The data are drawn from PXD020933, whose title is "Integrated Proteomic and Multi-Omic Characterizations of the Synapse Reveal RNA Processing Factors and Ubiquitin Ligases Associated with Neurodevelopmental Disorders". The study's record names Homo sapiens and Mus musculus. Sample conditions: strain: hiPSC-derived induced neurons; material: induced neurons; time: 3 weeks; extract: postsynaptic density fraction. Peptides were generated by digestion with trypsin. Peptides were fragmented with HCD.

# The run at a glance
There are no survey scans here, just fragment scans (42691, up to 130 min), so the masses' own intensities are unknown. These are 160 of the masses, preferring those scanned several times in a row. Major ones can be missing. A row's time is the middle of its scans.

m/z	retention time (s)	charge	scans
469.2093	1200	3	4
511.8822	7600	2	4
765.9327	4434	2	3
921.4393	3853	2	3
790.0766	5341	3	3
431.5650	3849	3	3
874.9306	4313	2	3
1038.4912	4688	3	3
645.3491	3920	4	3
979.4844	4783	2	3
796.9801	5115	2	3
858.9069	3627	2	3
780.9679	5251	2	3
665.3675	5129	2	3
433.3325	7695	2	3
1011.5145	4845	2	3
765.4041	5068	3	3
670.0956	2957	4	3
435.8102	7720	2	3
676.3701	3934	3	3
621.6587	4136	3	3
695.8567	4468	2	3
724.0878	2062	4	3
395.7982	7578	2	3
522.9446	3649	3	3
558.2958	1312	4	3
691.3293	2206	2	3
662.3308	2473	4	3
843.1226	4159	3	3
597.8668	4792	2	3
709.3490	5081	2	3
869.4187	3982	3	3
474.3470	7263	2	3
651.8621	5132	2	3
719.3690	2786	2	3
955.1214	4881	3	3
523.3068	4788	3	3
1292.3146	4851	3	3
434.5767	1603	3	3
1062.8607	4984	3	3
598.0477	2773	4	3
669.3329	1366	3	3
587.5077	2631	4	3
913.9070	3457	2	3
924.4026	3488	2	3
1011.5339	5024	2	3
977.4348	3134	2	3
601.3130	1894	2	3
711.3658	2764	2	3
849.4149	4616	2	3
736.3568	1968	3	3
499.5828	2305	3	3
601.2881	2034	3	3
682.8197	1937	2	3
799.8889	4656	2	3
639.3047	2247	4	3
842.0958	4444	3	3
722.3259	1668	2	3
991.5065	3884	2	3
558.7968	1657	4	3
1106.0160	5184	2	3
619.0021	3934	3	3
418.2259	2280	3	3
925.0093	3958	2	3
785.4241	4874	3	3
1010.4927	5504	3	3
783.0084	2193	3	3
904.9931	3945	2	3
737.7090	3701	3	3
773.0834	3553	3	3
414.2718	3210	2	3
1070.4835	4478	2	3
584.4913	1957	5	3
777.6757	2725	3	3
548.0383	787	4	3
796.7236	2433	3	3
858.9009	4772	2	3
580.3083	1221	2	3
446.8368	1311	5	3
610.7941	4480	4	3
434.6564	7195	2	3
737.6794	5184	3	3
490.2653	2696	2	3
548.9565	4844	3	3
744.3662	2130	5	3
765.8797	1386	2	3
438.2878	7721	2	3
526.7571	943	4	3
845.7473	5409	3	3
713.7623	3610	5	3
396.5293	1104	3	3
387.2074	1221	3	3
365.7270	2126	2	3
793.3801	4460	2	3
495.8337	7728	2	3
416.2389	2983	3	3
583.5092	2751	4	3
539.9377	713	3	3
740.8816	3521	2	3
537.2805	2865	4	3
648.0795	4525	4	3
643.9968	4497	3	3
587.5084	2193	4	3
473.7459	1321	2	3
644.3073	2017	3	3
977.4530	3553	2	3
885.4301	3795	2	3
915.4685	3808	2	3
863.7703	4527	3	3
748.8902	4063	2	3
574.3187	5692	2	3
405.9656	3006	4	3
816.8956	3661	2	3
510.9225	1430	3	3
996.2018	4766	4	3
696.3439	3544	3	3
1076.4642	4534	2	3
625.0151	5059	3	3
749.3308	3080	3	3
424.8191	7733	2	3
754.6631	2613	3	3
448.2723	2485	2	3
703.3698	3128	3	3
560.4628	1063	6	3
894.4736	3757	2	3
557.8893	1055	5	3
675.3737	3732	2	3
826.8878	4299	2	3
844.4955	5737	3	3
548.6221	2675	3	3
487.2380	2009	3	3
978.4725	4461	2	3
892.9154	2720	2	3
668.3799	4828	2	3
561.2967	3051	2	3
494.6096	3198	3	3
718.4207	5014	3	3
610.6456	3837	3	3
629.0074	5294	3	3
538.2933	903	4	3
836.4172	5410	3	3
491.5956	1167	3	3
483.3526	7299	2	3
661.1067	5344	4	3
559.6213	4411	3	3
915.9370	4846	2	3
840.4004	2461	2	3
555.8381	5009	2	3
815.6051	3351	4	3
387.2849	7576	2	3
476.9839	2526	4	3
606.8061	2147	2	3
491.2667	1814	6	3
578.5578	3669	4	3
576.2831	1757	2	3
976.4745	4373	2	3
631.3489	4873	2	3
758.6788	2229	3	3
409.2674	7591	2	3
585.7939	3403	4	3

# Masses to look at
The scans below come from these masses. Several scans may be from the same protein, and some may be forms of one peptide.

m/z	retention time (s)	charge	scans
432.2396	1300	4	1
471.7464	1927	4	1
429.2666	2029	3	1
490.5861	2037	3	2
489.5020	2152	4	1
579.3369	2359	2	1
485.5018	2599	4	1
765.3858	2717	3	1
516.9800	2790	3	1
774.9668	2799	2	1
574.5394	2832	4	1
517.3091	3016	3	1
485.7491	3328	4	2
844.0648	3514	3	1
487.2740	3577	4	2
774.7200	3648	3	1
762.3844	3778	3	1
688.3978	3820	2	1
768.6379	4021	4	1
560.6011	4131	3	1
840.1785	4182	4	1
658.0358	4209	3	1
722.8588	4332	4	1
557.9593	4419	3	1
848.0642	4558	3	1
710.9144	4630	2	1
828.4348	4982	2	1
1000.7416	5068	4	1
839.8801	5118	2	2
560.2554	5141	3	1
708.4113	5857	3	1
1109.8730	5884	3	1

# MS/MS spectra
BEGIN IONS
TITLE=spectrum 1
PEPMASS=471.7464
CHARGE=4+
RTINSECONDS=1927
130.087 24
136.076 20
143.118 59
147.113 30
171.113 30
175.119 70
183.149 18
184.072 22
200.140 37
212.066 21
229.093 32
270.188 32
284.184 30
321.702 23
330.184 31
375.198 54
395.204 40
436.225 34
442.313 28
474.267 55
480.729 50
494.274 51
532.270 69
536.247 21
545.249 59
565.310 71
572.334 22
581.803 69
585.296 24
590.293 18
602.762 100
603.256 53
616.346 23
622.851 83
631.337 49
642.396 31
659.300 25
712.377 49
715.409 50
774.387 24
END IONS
Top candidate: LRSIPLDEGEDEAQRR
Reliability: almost certain
Other candidates: none found
Source protein: Cytoplasmic dynein 1 heavy chain 1 (DYNC1H1, Q14204)
Explained peaks: 175.12 y1+, 284.18 b5++, 330.18 y5++, 480.73 y8++, 536.25 y9-H2O++, 545.25 y9++, 602.76 y10++, 659.30 y11++, 774.39 y6+

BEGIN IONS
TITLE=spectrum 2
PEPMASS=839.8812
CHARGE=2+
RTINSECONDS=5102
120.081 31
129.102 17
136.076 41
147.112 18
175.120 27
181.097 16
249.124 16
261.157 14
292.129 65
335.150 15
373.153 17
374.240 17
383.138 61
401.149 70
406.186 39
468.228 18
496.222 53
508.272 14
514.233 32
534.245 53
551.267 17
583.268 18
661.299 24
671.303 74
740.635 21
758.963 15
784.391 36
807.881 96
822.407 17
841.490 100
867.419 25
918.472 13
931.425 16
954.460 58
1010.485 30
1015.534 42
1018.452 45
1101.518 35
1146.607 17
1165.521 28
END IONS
Top candidate: C[Pyro-carbamidomethyl]LGSLFSM[Oxidation]LHQAC[Carbamidomethyl]R
Reliability: more likely than not
Other candidates: none found
Source protein: Cytoplasmic dynein 1 heavy chain 1 (DYNC1H1, Q14204), if the peptide is right
Explained peaks: 120.08 Imm-F, 175.12 y1+, 335.15 y2+, 373.15 a4+, 383.14 b4-H2O+, 401.15 b4+, 406.19 y3+, 496.22 b5-H2O+, 514.23 b5+, 534.25 y4+, 551.27 y9-CH4SO++, 583.27 y9++, 661.30 b6+, 671.30 y5+, 784.39 y6+, 807.88 p-CH4SO++, 867.42 y7-CH4SO+, 931.43 y7+, 954.46 y8-CH4SO+, 1018.45 y8+, 1165.52 y9+

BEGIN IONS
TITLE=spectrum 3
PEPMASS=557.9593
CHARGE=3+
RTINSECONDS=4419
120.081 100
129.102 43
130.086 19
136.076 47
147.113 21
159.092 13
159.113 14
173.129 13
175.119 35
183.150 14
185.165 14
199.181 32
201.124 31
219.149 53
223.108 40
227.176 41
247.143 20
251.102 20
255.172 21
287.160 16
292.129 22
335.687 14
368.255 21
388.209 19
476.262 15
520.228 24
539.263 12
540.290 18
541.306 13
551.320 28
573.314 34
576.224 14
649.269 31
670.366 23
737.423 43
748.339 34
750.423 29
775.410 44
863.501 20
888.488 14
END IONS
Top candidate: FVAWM[Oxidation]NGLSVYQIK
Reliability: highly likely
Other candidates: none found
Source protein: Cytoplasmic dynein 1 heavy chain 1 (DYNC1H1, Q14204)
Explained peaks: 120.08 Imm-F, 129.10 y1-H2O+, 130.09 y1-NH3+, 136.08 Imm-Y, 147.11 y1+, 159.09 Imm-W, 219.15 a2+, 247.14 b2+, 551.32 y4+, 737.42 y6+

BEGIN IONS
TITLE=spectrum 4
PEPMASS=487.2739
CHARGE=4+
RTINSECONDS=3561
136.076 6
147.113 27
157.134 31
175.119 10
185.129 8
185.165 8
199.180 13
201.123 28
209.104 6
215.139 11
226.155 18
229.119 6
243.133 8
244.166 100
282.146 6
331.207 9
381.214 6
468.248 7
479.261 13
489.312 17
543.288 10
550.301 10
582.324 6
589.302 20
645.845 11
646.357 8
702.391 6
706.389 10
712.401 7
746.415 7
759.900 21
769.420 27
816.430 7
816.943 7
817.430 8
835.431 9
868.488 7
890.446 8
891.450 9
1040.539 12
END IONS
Top candidate: ALERLEGVEGVAHIIDPK
Reliability: highly likely
Other candidates: none found
Source protein: Cytoplasmic dynein 1 heavy chain 1 (DYNC1H1, Q14204)
Explained peaks: 147.11 y1+, 157.13 a2+, 185.13 b2+, 226.16 y2-H2O+, 244.17 y2+, 479.26 internal HIID, 712.40 b6+, 769.42 b7+, 868.49 b8+

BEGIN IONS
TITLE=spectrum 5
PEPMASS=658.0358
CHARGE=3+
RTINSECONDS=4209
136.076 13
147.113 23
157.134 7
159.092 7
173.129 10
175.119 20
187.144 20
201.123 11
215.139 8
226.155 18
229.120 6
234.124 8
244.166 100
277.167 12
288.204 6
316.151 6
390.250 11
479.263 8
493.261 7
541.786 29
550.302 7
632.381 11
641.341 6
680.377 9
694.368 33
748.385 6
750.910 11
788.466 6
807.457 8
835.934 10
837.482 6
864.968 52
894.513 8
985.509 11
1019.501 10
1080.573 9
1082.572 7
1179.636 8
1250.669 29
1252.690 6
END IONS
Compared with scan 4, this peptide measures about 26.02 Da heavier. Shared peaks include that scan's y1+ and y2+. Shifted by that mass: that scan's b8+ to 894.51.
Top candidate: [Delta:H(2)C(2)]-ALERLEGVEGVAHIIDPK
Reliability: more likely than not
Other candidates: none found
Source protein: Cytoplasmic dynein 1 heavy chain 1 (DYNC1H1, Q14204), if the peptide is right
Explained peaks: 147.11 y1+, 201.12 internal VE-CO, 226.16 y2-H2O+, 229.12 internal VE, 244.17 y2+, 479.26 b4-NH3+, 694.37 b13++, 750.91 b14++, 807.46 b15++, 864.97 b16++, 894.51 b8+, 1080.57 b10+, 1179.64 b11+, 1250.67 b12+

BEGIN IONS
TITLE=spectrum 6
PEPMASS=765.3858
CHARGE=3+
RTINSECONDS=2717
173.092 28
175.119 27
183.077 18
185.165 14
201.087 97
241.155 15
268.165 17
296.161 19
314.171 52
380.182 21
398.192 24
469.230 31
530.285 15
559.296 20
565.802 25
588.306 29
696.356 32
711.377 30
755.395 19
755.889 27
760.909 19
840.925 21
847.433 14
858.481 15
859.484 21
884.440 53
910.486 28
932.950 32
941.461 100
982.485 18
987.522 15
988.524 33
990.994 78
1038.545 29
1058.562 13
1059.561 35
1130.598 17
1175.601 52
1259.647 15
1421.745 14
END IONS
Top candidate: EAIVNSC[Carbamidomethyl]VFVHQTLHQANAR
Reliability: almost certain
Other candidates: none found
Source protein: Cytoplasmic dynein 1 heavy chain 1 (DYNC1H1, Q14204)
Explained peaks: 173.09 a2+, 175.12 y1+, 183.08 b2-H2O+, 201.09 b2+, 296.16 b3-H2O+, 314.17 b3+, 559.30 y5+, 588.31 y10++, 696.36 y6+, 711.38 y12++, 760.91 y13++, 840.93 y14++, 884.44 y15++, 910.49 y8+, 932.95 y16-NH3++, 941.46 y16++, 982.49 y17-NH3++, 990.99 y17++, 1038.55 y9+, 1175.60 y10+, 1421.75 y12+

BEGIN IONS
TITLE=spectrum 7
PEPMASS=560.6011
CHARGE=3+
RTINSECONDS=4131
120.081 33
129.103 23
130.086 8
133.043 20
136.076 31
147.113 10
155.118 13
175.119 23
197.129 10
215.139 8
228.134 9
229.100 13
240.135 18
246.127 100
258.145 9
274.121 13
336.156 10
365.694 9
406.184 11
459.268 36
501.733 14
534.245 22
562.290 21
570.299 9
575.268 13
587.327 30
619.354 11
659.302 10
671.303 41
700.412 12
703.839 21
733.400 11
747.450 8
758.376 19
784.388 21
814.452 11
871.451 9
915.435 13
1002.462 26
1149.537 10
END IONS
Top candidate: C[Carbamidomethyl]LGSLFSMLHQAC[Carbamidomethyl]R
Reliability: almost certain
Other candidates: none found
Source protein: Cytoplasmic dynein 1 heavy chain 1 (DYNC1H1, Q14204)
Explained peaks: 120.08 Imm-F, 133.04 a1+, 175.12 y1+, 240.14 internal LGS-H2O, 246.13 a2+, 258.15 internal LGS, 274.12 b2+, 336.16 y5++, 406.18 y3+, 501.73 y8++, 534.25 y4+, 575.27 y9++, 671.30 y5+, 703.84 y12++, 784.39 y6+, 915.44 y7+, 1002.46 y8+, 1149.54 y9+

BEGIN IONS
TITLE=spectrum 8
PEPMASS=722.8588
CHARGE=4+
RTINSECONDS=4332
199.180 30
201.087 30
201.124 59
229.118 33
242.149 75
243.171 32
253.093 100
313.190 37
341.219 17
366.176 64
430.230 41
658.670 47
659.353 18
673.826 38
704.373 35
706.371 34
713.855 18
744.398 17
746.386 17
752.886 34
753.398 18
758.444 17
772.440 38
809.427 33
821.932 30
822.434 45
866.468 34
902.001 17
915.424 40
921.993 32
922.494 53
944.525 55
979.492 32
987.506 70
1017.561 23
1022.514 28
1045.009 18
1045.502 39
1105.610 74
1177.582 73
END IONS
Top candidate: DHLYGTLDPNTREW[Dioxidation]TDGLFTHVLR
Reliability: less likely
Other candidates: none found
Source protein: Cytoplasmic dynein 1 heavy chain 1 (DYNC1H1, Q14204), if the peptide is right
Explained peaks: 253.09 b2+, 313.19 y5++, 366.18 b3+, 658.67 y16+++, 772.44 y6+, 822.43 y13-H2O++, 915.42 b8+, 987.51 y16++, 1045.01 y17++, 1045.50 y17++ 13C

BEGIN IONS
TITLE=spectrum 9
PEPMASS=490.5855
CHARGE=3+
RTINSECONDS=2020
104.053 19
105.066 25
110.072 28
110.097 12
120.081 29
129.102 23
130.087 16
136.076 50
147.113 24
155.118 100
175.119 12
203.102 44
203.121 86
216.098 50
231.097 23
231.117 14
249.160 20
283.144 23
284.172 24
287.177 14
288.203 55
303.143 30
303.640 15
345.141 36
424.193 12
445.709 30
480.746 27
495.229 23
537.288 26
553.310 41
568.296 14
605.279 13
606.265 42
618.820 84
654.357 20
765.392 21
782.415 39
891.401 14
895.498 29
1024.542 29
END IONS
Top candidate: VMSQEIQEQLHK
Reliability: almost certain
Other candidates: none found
Source protein: Cytoplasmic dynein 1 heavy chain 1 (DYNC1H1, Q14204)
Explained peaks: 104.05 Imm-M, 110.07 Imm-H, 129.10 y1-H2O+, 130.09 y1-NH3+, 147.11 y1+, 203.12 a2+, 231.12 b2+, 284.17 y2+, 345.14 internal SQE, 568.30 y9-NH3++, 654.36 y5+, 765.39 y6-NH3+, 782.42 y6+, 895.50 y7+, 1024.54 y8+

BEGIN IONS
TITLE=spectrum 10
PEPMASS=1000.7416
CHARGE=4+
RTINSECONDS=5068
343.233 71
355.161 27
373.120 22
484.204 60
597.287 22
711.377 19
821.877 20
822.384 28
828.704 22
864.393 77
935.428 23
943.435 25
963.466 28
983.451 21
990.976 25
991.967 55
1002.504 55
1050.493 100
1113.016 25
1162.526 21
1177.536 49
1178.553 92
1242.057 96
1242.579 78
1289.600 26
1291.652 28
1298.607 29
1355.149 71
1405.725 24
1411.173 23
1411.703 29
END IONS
Top candidate: EKEERGEAVDEGEIAENLPEQ[Deamidated]EILIQSVC[Carbamidomethyl]ETMVPK
Reliability: more likely than not
Other candidates: EKEERGEAVDEGEIAEN[Deamidated]LPEQEILIQSVC[Carbamidomethyl]ETMVPK [less likely]
The peaks do not settle the modification site.
Source protein: Cytoplasmic dynein 1 heavy chain 1 (DYNC1H1, Q14204)
Explained peaks (first sequence): 343.23 y3+, 821.88 b15++, 822.38 b15++ 13C, 864.39 y7+, 943.44 b17++, 963.47 y8+, 990.98 b18-H2O++, 1050.49 y9+, 1113.02 b20++, 1177.54 b21++, 1178.55 y10+, 1242.06 b22++, 1289.60 b23-H2O++, 1291.65 y11+, 1298.61 b23++, 1355.15 b24++, 1411.70 b25++

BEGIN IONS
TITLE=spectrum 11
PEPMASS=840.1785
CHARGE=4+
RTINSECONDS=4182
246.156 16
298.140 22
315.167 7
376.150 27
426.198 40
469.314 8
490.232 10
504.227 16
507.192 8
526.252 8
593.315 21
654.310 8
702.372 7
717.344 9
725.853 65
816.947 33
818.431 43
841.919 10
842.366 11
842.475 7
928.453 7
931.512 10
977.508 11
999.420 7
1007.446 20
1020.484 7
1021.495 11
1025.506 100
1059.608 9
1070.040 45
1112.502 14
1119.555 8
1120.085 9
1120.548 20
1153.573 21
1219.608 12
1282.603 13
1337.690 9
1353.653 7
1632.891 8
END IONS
Top candidate: M[Oxidation]DLEKPNYIVPDYMPVVYDKLPQPPSHR
Reliability: highly likely
Other candidates: none found
Source protein: Cytoplasmic dynein 1 heavy chain 1 (DYNC1H1, Q14204)
Explained peaks: 376.15 b3+, 504.23 b8++, 507.19 internal PDYM, 593.32 y5+, 816.95 y14++, 818.43 y7+, 931.51 y8+, 1007.45 b8+, 1021.50 y17++, 1059.61 y9+, 1070.04 y18++, 1119.56 y19++, 1120.55 b9+, 1219.61 b10+, 1337.69 y11+, 1632.89 y14+
Apparently also in the isolation window: DLPAEQPGSFLYDAR (2+), giving 246.16 y2+, 526.25 b5+, 654.31 b6+, 928.45 y8+, 1025.51 y9+, 1282.60 y11+

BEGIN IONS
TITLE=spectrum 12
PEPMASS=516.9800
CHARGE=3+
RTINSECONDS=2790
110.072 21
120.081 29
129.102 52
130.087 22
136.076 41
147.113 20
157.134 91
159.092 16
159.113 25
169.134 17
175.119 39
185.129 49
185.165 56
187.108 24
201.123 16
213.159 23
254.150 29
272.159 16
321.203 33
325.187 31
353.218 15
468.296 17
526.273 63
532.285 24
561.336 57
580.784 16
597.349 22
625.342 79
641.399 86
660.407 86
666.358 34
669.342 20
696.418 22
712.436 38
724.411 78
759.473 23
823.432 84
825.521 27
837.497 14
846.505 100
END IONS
Top candidate: RTPNGVVLAPVQLGK
Reliability: almost certain
Other candidates: none found
Source protein: Cytoplasmic dynein 1 heavy chain 1 (DYNC1H1, Q14204)
Explained peaks: 129.10 y1-H2O+, 130.09 y1-NH3+, 147.11 y1+, 159.11 y3++, 187.11 y2-NH3+, 321.20 y6++, 325.19 internal PVQ, 526.27 b5+, 597.35 a6+, 625.34 b6+, 641.40 y6+, 696.42 a7+, 712.44 y7+, 724.41 b7+, 825.52 y8+, 837.50 b8+

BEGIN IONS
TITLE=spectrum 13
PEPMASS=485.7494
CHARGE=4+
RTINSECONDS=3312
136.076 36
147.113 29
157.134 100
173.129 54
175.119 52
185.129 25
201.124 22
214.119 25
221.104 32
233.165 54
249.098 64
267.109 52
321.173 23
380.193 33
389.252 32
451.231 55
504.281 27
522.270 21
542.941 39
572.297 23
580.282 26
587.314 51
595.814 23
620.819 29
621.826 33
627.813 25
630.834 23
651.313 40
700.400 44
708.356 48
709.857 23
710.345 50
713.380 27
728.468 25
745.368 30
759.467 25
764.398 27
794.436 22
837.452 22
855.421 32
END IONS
Top candidate: ALEHAFQLEHIM[Oxidation]DLTR
Reliability: almost certain
Other candidates: none found
Source protein: Cytoplasmic dynein 1 heavy chain 1 (DYNC1H1, Q14204)
Explained peaks: 157.13 a2+, 175.12 y1+, 185.13 b2+, 249.10 internal EH-H2O, 267.11 internal EH, 380.19 internal LEH, 389.25 y3+, 451.23 b4+, 504.28 y4+, 522.27 b5+, 542.94 y13+++, 572.30 y9++, 580.28 b10-NH3++, 587.31 y5-CH4SO+, 627.81 y10-NH3++, 651.31 y5+, 700.40 y6-CH4SO+, 709.86 y11++, 710.35 b12-NH3++, 764.40 y6+

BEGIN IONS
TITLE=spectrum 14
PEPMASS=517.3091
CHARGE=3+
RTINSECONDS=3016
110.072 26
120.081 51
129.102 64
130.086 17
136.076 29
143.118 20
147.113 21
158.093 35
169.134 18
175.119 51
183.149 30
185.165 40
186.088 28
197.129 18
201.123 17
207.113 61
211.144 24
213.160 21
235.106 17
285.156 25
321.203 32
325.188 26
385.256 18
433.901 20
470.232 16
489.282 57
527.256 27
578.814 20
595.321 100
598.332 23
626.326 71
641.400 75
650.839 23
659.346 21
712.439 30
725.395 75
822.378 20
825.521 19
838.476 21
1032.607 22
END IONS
Against scan 12, the neutral mass is about 0.99 Da heavier. Recurring here: that scan's y1+, y6+, y6++, y7+ and y8+. Moved by the same mass: scan 12's b5+ to 527.26, b6+ to 626.33, b7+ to 725.40, b8+ to 838.48.
Top candidate: RTPN[Deamidated]GVVLAPVQLGK
Reliability: highly likely
Other candidates: none found
Source protein: Cytoplasmic dynein 1 heavy chain 1 (DYNC1H1, Q14204)
Explained peaks: 129.10 y1-H2O+, 130.09 y1-NH3+, 147.11 y1+, 321.20 y6++, 325.19 internal PVQ, 470.23 b4+, 527.26 b5+, 598.33 a6+, 626.33 b6+, 641.40 y6+, 712.44 y7+, 725.40 b7+, 825.52 y8+, 838.48 b8+

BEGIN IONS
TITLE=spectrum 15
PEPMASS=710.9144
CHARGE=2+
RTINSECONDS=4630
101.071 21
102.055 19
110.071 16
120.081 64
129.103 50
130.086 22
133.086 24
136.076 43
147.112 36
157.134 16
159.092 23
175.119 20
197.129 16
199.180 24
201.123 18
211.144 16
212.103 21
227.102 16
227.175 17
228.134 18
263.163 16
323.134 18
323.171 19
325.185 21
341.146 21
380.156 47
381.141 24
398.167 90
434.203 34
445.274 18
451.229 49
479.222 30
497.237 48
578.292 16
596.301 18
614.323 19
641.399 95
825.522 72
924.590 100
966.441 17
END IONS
Compared with scan 12, the neutral mass is about 128.10 Da lighter. The peaks in common include that scan's y1+, y6+ and y8+. Moved by the same mass: that scan's b5+ to 398.17 (b4+ here), b6+ to 497.24 (b5+ here), b7+ to 596.30 (b6+ here).
Top candidate: [Formyl]-TPNGVVLAPVQLGK
Reliability: more likely than not
Other candidates: T[Formyl]PNGVVLAPVQLGK [less likely]
The peaks do not settle the modification site.
Source protein: Cytoplasmic dynein 1 heavy chain 1 (DYNC1H1, Q14204)
Explained peaks (first sequence): 101.07 Imm-Q, 102.06 a1+, 129.10 y1-H2O+, 130.09 y1-NH3+, 147.11 y1+, 197.13 internal PV, 212.10 internal PN, 227.10 b2+, 228.13 internal VQ, 323.13 b3-H2O+, 325.19 internal PVQ, 341.15 b3+, 380.16 b4-H2O+, 381.14 b4-NH3+, 398.17 b4+, 445.27 y4+, 479.22 b5-H2O+, 497.24 b5+, 578.29 b6-H2O+, 596.30 b6+, 641.40 y6+, 825.52 y8+, 924.59 y9+

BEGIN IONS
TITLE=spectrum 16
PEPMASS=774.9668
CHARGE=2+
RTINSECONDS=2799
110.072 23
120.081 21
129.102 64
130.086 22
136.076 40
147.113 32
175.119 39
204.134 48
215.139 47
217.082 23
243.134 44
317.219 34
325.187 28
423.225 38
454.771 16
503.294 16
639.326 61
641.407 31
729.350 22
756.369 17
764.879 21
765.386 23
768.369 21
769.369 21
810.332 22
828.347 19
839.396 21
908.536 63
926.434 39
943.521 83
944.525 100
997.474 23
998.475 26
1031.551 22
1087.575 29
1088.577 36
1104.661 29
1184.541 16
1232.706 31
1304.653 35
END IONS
Top candidate: RTPNGVVLAPVQLGK
Reliability: highly likely
Other candidates: none found
Source protein: Cytoplasmic dynein 1 heavy chain 1 (DYNC1H1, Q14204)
Explained peaks: 129.10 y1-H2O+, 130.09 y1-NH3+, 147.11 y1+, 204.13 y2+, 317.22 y3+, 325.19 internal PVQ, 454.77 b9++, 503.29 b10++, 641.41 y6+, 908.54 b9+, 1104.66 b11+, 1232.71 b12+

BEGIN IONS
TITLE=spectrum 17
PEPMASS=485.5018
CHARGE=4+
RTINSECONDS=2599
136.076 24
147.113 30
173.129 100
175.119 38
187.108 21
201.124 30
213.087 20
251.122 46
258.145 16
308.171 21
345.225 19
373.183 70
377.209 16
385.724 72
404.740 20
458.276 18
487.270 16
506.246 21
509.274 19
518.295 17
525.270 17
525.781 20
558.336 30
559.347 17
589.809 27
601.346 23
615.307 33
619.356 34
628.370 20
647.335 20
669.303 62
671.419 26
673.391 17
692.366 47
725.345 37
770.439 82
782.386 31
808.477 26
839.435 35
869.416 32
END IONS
Top candidate: RSELEEQQMHLNVGLR
Reliability: highly likely
Other candidates: none found
Source protein: Cytoplasmic dynein 1 heavy chain 1 (DYNC1H1, Q14204)
Explained peaks: 175.12 y1+, 345.23 y3+, 373.18 b3+, 404.74 y7++, 525.78 y9-NH3++, 558.34 y5+, 589.81 y10-NH3++, 615.31 b5+, 671.42 y6+, 808.48 y7+

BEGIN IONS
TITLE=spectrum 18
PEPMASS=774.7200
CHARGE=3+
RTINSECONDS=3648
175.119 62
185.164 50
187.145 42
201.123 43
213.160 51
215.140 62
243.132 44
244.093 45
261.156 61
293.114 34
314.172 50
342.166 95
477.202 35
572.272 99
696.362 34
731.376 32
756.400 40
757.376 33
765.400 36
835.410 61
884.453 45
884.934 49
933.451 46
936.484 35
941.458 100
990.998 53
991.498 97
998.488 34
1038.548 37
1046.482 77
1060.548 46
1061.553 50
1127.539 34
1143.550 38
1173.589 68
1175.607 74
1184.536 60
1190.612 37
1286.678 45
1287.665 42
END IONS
Top candidate: [Formyl]-EAIVNSC[Carbamidomethyl]VFVHQTLHQANAR
Reliability: less likely
Other candidates: none found
Source protein: Cytoplasmic dynein 1 heavy chain 1 (DYNC1H1, Q14204), if the peptide is right
Explained peaks: 175.12 y1+, 314.17 a3+, 342.17 b3+, 696.36 y6+, 884.45 y15++, 941.46 y16++, 991.00 y17++, 991.50 y17++ 13C, 1038.55 y9+, 1175.61 y10+

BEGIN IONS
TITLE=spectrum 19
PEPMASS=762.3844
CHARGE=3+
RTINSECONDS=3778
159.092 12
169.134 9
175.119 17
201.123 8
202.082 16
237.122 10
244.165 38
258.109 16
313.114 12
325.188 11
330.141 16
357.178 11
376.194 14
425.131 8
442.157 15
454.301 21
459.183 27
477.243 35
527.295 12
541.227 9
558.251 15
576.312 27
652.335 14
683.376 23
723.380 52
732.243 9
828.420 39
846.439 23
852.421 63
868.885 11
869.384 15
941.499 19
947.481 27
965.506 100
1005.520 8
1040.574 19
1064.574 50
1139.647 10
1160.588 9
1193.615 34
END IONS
Top candidate: WTDENIDTVALKHFPNIDR via the M+1 peak
Reliability: about even
Other candidates: none found
Source protein: Cytoplasmic dynein 1 heavy chain 1 (DYNC1H1, Q14204), if the peptide is right
Explained peaks: 159.09 Imm-W, 175.12 y1+, 941.50 y16++, 1139.65 y9+

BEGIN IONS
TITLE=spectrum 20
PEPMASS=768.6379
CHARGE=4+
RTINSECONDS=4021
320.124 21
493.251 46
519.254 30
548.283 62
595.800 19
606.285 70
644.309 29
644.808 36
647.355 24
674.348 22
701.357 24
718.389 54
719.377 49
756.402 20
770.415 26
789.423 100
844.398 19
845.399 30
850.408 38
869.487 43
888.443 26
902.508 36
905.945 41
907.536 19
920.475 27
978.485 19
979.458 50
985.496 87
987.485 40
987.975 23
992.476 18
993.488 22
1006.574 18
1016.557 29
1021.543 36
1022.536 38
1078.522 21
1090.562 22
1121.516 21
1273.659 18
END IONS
Top candidate: AM[Oxidation]SRPILYSNW[Dioxidation]LSKDYIPVDQEELR
Reliability: less likely
Other candidates: none found
Source protein: Cytoplasmic dynein 1 heavy chain 1 (DYNC1H1, Q14204), if the peptide is right
Explained peaks: 493.25 y8++, 674.35 y5+, 888.44 y7+, 905.95 b15++, 985.50 y8+, 987.49 b16++

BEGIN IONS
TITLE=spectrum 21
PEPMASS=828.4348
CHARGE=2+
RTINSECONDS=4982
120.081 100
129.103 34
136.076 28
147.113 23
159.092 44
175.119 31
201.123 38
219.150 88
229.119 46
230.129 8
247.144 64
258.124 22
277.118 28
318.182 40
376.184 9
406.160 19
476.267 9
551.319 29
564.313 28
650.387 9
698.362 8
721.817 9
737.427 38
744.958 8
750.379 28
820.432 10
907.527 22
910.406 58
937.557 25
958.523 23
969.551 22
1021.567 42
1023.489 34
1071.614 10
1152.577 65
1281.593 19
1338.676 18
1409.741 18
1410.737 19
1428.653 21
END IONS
Relative to scan 3, this peptide measures about 16.00 Da lighter. Recurring here: scan 3's b2+, y1+, y4+ and y6+.
Top candidate: FVAWMNGLSVYQIK
Reliability: almost certain
Other candidates: none found
Source protein: Cytoplasmic dynein 1 heavy chain 1 (DYNC1H1, Q14204)
Explained peaks: 120.08 Imm-F, 129.10 y1-H2O+, 136.08 Imm-Y, 147.11 y1+, 159.09 Imm-W, 201.12 internal LS, 219.15 a2+, 230.13 internal AW-CO, 247.14 b2+, 258.12 internal AW, 318.18 b3+, 551.32 y4+, 650.39 y5+, 737.43 y6+, 907.53 y8+, 1021.57 y9+, 1338.68 y11+

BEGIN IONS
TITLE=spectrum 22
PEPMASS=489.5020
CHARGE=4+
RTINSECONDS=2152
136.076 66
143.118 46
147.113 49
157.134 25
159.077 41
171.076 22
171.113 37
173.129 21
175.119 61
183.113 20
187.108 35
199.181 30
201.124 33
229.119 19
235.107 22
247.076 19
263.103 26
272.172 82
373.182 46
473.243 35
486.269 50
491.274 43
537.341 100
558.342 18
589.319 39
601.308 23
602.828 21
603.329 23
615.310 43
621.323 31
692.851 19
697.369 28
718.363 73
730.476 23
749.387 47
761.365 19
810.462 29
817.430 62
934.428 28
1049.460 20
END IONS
Compared with scan 17, this peptide measures about 16.00 Da heavier. Shared peaks include that scan's b3+, b5+, y1+ and y5+.
Top candidate: RSELEEQQM[Oxidation]HLNVGLR
Reliability: highly likely
Other candidates: none found
Source protein: Cytoplasmic dynein 1 heavy chain 1 (DYNC1H1, Q14204)
Explained peaks: 175.12 y1+, 373.18 b3+, 486.27 b4+, 558.34 y5+, 615.31 b5+

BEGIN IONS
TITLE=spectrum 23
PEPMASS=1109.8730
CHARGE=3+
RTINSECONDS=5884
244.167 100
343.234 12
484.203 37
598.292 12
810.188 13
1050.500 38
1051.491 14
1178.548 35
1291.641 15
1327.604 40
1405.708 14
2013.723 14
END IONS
Top candidate: GEAVDEGEIAENLPEQEILIQSVC[Carbamidomethyl]ETMVPK
Reliability: about even
Other candidates: none found
Source protein: Cytoplasmic dynein 1 heavy chain 1 (DYNC1H1, Q14204), if the peptide is right
Explained peaks: 244.17 y2+, 343.23 y3+, 484.20 internal PEQE, 1050.50 y9+, 1178.55 y10+, 1291.64 y11+, 1327.60 b13+

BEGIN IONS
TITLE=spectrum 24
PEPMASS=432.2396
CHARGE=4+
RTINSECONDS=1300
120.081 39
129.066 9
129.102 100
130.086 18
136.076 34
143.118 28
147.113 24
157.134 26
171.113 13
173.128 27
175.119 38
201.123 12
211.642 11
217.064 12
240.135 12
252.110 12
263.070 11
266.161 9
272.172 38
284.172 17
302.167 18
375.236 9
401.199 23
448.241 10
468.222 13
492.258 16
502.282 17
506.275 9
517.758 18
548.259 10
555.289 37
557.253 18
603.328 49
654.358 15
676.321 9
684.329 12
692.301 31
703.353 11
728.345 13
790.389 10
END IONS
Compared with scan 9, this peptide measures about 256.19 Da heavier. Recurring here: that scan's y1+, y2+ and y5+.
Top candidate: KKVMSQEIQEQLHK
Reliability: highly likely
Other candidates: none found
Source protein: Cytoplasmic dynein 1 heavy chain 1 (DYNC1H1, Q14204)
Explained peaks: 129.10 b2++, 130.09 y1-NH3+, 147.11 y1+, 266.16 y2-H2O+, 284.17 y2+, 654.36 y5+

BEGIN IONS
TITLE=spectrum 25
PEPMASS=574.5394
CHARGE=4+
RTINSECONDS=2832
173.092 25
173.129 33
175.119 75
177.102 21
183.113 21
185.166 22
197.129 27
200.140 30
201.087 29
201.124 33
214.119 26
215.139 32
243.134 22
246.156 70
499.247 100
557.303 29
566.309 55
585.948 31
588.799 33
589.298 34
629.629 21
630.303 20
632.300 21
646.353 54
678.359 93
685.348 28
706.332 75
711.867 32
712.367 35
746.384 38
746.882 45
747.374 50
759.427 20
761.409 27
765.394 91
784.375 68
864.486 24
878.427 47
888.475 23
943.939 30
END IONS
Relative to scan 6, this peptide measures about 0.99 Da heavier. Recurring here: that scan's b2+ and y1+. Shifted by that mass, divided by the ion's charge: that scan's y10++ to 588.80, y12++ to 711.87.
Top candidate: EAIVNSC[Carbamidomethyl]VFVHQTLHQAN[Deamidated]AR
Reliability: more likely than not
Other candidates: EAIVNSC[Carbamidomethyl]VFVHQ[Deamidated]TLHQANAR [less likely]; EAIVNSC[Carbamidomethyl]VFVHQTLHQ[Deamidated]ANAR [less likely]
The peaks do not settle the modification site.
Source protein: Cytoplasmic dynein 1 heavy chain 1 (DYNC1H1, Q14204)
Explained peaks (first sequence): 173.09 a2+, 175.12 y1+, 201.09 b2+, 246.16 y2+, 588.80 y10++, 589.30 y10++ 13C, 711.87 y12++, 712.37 y12++ 13C

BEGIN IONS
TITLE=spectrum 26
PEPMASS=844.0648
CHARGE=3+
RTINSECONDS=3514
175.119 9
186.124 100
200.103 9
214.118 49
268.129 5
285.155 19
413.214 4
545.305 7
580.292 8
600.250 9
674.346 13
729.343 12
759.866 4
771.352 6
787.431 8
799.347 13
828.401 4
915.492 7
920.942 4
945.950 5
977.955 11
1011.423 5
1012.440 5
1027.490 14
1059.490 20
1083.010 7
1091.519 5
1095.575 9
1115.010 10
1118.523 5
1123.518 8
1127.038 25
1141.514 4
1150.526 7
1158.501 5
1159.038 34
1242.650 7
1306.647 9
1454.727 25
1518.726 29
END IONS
Top candidate: NVAQYNANHPDFPM[Oxidation]QIEQLER
Reliability: almost certain
Other candidates: none found
Source protein: Cytoplasmic dynein 1 heavy chain 1 (DYNC1H1, Q14204)
Explained peaks: 175.12 y1+, 186.12 a2+, 200.10 internal AQ, 214.12 b2+, 268.13 b3-NH3+, 285.16 b3+, 413.21 b4+, 545.31 y4+, 580.29 y9++, 674.35 y5+, 759.87 y12++, 787.43 y6+, 799.35 b14-H2O++, 828.40 y13++, 915.49 y7+, 920.94 y15++, 977.96 y16++, 1027.49 y17-CH4SO++, 1059.49 y17++, 1091.52 y18-CH4SO++, 1095.58 y9-CH4SO+, 1115.01 y18-NH3++, 1123.52 y18++, 1127.04 y19-CH4SO++, 1150.53 y19-NH3++, 1159.04 y19++, 1242.65 y10-CH4SO+, 1306.65 y10+, 1454.73 y12-CH4SO+, 1518.73 y12+

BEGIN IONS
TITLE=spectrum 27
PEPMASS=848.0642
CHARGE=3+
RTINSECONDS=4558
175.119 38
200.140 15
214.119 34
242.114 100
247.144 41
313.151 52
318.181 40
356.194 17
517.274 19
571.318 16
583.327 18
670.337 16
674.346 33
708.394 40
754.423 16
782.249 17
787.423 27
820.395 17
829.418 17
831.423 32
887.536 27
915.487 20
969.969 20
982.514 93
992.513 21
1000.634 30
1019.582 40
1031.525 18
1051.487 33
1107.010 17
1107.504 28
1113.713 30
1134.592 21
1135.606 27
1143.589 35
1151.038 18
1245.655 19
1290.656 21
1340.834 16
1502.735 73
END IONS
Compared with scan 26, this peptide measures about 12.00 Da heavier. Shared peaks include scan 26's y1+, y5+, y6+ and y7+.
Top candidate: [Formyl]-NVAQYNANHPDFPMQIEQLER
Reliability: highly likely
Other candidates: none found
Source protein: Cytoplasmic dynein 1 heavy chain 1 (DYNC1H1, Q14204)
Explained peaks: 175.12 y1+, 214.12 a2+, 242.11 b2+, 313.15 b3+, 674.35 y5+, 787.42 y6+, 820.40 y13++, 915.49 y7+, 969.97 y16++, 1051.49 y17++, 1107.01 y18-NH3++, 1107.50 y18-NH3++ 13C, 1143.59 y9+, 1151.04 y19++, 1290.66 y10+, 1502.74 y12+

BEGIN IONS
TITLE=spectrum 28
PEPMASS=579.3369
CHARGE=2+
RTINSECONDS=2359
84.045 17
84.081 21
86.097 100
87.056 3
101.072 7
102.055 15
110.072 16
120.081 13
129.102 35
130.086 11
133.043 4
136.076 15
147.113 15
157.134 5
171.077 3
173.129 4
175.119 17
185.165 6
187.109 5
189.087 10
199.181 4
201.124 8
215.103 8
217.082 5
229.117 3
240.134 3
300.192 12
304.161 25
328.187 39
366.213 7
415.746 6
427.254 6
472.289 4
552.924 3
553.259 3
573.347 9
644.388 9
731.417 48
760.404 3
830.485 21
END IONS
Top candidate: [Formyl]-SVLVSAGNVKR
Reliability: more likely than not
Other candidates: S[Formyl]VLVSAGNVKR [less likely]
The peaks do not settle the modification site.
Source protein: Cytoplasmic dynein 1 heavy chain 1 (DYNC1H1, Q14204)
Explained peaks (first sequence): 84.08 Imm-K-NH3, 86.10 Imm-L/I, 87.06 Imm-N, 175.12 y1+, 187.11 a2+, 215.10 b2+, 300.19 a3+, 328.19 b3+, 366.21 y7++, 415.75 y8++, 427.25 b4+, 472.29 y9++, 573.35 y5+, 644.39 y6+, 731.42 y7+, 830.49 y8+

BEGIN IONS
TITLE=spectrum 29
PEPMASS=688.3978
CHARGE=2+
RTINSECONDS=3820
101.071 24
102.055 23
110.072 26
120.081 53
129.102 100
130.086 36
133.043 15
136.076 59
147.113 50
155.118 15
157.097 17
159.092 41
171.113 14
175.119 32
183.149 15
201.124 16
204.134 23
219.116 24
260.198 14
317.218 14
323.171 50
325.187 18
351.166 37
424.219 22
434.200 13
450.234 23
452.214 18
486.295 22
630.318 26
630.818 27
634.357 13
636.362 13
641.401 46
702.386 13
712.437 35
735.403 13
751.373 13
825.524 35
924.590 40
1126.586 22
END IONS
Against scan 12, the neutral mass is about 173.14 Da lighter. Shared peaks include scan 12's y1+, y6+, y7+ and y8+. Shifted by that mass: that scan's b6+ to 452.21 (b5+ here).
Top candidate: TPN[Ammonia-loss]GVVLAPVQLGK
Reliability: more likely than not
Other candidates: none found
Source protein: Cytoplasmic dynein 1 heavy chain 1 (DYNC1H1, Q14204), if the peptide is right
Explained peaks: 101.07 Imm-Q, 129.10 y1-H2O+, 130.09 y1-NH3+, 147.11 y1+, 171.11 a2+, 204.13 y2+, 317.22 y3+, 325.19 internal PVQ, 351.17 internal PN[Ammonia-loss]GV, 424.22 a5+, 434.20 b5-H2O+, 450.23 internal PN[Ammonia-loss]GVV, 452.21 b5+, 641.40 y6+, 712.44 y7+, 735.40 b8+, 825.52 y8+, 924.59 y9+

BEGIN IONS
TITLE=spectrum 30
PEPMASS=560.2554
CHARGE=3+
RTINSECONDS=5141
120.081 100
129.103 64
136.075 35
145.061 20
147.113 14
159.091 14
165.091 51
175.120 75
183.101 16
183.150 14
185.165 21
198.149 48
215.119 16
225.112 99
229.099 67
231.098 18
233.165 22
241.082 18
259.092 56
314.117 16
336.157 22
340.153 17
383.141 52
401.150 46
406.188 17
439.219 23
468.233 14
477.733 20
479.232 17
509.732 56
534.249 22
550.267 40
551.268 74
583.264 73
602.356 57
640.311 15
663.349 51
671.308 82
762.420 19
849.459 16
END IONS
Against scan 7, the neutral mass is about 1.04 Da lighter. The peaks in common include scan 7's y1+, y3+, y4+, y5+ and y5++.
Top candidate: C[Pyro-carbamidomethyl]LGSLFSM[Oxidation]LHQAC[Carbamidomethyl]R
Reliability: more likely than not
Other candidates: none found
Source protein: Cytoplasmic dynein 1 heavy chain 1 (DYNC1H1, Q14204), if the peptide is right
Explained peaks: 120.08 Imm-F, 145.06 internal GS, 175.12 y1+, 229.10 a2+, 314.12 b3+, 336.16 y5++, 383.14 b4-H2O+, 401.15 b4+, 406.19 y3+, 477.73 y8-CH4SO++, 509.73 y8++, 534.25 y4+, 551.27 y9-CH4SO++, 583.26 y9++, 671.31 y5+

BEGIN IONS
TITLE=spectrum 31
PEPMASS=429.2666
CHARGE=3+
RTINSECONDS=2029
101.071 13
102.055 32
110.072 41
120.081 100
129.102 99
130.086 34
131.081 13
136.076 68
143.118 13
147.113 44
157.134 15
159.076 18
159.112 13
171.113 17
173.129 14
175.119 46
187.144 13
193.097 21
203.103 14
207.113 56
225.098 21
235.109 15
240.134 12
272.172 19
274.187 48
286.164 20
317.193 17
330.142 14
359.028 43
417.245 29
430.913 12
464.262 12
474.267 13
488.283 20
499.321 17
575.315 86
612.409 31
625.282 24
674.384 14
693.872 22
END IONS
Top candidate: ALKSVLVSAGNVK
Reliability: almost certain
Other candidates: none found
Source protein: Cytoplasmic dynein 1 heavy chain 1 (DYNC1H1, Q14204)
Explained peaks: 129.10 y1-H2O+, 130.09 y1-NH3+, 147.11 y1+, 157.13 a2+, 330.14 internal SAGN, 417.25 y4+, 488.28 y5+, 499.32 b5+, 575.32 y6+, 612.41 b6+, 674.38 y7+

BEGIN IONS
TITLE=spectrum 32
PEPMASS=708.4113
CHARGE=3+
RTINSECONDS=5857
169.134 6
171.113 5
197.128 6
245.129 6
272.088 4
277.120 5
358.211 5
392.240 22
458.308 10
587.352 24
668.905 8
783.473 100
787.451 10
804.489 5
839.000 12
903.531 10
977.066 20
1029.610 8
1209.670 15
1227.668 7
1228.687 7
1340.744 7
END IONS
Top candidate: GIFEALRPLETLPVEGLIR
Reliability: highly likely
Other candidates: none found
Source protein: Cytoplasmic dynein 1 heavy chain 1 (DYNC1H1, Q14204)
Explained peaks: 169.13 internal PV-CO, 171.11 b2+, 197.13 internal PV, 277.12 internal FE, 392.24 y7++, 458.31 y4+, 587.35 y5+, 668.91 y12++, 783.47 y7+, 787.45 b7+, 839.00 y15++, 903.53 y16++, 977.07 y17++, 1209.67 b11-H2O+, 1227.67 b11+, 1340.74 b12+

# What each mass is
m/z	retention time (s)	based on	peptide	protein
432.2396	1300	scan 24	KKVMSQEIQEQLHK	DYNC1H1
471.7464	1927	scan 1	LRSIPLDEGEDEAQRR	DYNC1H1
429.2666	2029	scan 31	ALKSVLVSAGNVK	DYNC1H1
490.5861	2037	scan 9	VMSQEIQEQLHK	DYNC1H1
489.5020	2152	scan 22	RSELEEQQM[Oxidation]HLNVGLR	DYNC1H1
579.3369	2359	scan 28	[Formyl]-SVLVSAGNVKR (site uncertain)	DYNC1H1
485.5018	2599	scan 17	RSELEEQQMHLNVGLR	DYNC1H1
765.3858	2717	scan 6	EAIVNSC[Carbamidomethyl]VFVHQTLHQANAR	DYNC1H1
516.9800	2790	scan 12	RTPNGVVLAPVQLGK	DYNC1H1
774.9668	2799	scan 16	RTPNGVVLAPVQLGK	DYNC1H1
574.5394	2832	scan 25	EAIVNSC[Carbamidomethyl]VFVHQTLHQAN[Deamidated]AR (site uncertain)	DYNC1H1
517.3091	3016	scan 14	RTPN[Deamidated]GVVLAPVQLGK	DYNC1H1
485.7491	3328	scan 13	ALEHAFQLEHIM[Oxidation]DLTR	DYNC1H1
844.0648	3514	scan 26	NVAQYNANHPDFPM[Oxidation]QIEQLER	DYNC1H1
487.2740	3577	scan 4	ALERLEGVEGVAHIIDPK	DYNC1H1
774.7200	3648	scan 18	[Formyl]-EAIVNSC[Carbamidomethyl]VFVHQTLHQANAR (only a guess)	DYNC1H1, if the peptide is right
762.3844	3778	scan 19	WTDENIDTVALKHFPNIDR via the M+1 peak (only a guess)	DYNC1H1, if the peptide is right
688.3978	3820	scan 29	TPN[Ammonia-loss]GVVLAPVQLGK (uncertain)	DYNC1H1, if the peptide is right
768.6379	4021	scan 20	AM[Oxidation]SRPILYSNW[Dioxidation]LSKDYIPVDQEELR (only a guess)	DYNC1H1, if the peptide is right
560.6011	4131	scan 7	C[Carbamidomethyl]LGSLFSMLHQAC[Carbamidomethyl]R	DYNC1H1
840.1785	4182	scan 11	M[Oxidation]DLEKPNYIVPDYMPVVYDKLPQPPSHR	DYNC1H1
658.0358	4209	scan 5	[Delta:H(2)C(2)]-ALERLEGVEGVAHIIDPK (uncertain)	DYNC1H1, if the peptide is right
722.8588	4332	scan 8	DHLYGTLDPNTREW[Dioxidation]TDGLFTHVLR (only a guess)	DYNC1H1, if the peptide is right
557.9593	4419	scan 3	FVAWM[Oxidation]NGLSVYQIK	DYNC1H1
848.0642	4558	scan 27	[Formyl]-NVAQYNANHPDFPMQIEQLER	DYNC1H1
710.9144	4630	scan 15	[Formyl]-TPNGVVLAPVQLGK (site uncertain)	DYNC1H1
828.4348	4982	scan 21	FVAWMNGLSVYQIK	DYNC1H1
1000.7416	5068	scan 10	EKEERGEAVDEGEIAENLPEQ[Deamidated]EILIQSVC[Carbamidomethyl]ETMVPK (site uncertain)	DYNC1H1
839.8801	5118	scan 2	C[Pyro-carbamidomethyl]LGSLFSM[Oxidation]LHQAC[Carbamidomethyl]R (uncertain)	DYNC1H1, if the peptide is right
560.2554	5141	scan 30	C[Pyro-carbamidomethyl]LGSLFSM[Oxidation]LHQAC[Carbamidomethyl]R (uncertain)	DYNC1H1, if the peptide is right
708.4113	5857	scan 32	GIFEALRPLETLPVEGLIR	DYNC1H1
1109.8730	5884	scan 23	GEAVDEGEIAENLPEQEILIQSVC[Carbamidomethyl]ETMVPK (uncertain)	DYNC1H1, if the peptide is right

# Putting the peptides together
- Scans 1, 3, 4, 6, 7, 9, 10, 11, 12, 13, 14, 15, 16, 17, 21, 22, 24, 25, 26, 27, 28, 31 and 32: 17 peptides of Cytoplasmic dynein 1 heavy chain 1 (DYNC1H1, Q14204). These scans cover residues 2092-2105, 2114-2148, 2240-2257, 2382-2397, 2436-2451, 2454-2488, 2643-2657, 2805-2823, 2949-2962, 3113-3160, 3191-3206 and 3253-3266 of its 4646 residues. Scans 2, 5, 8, 18, 19, 20, 23, 29 and 30 may belong here too.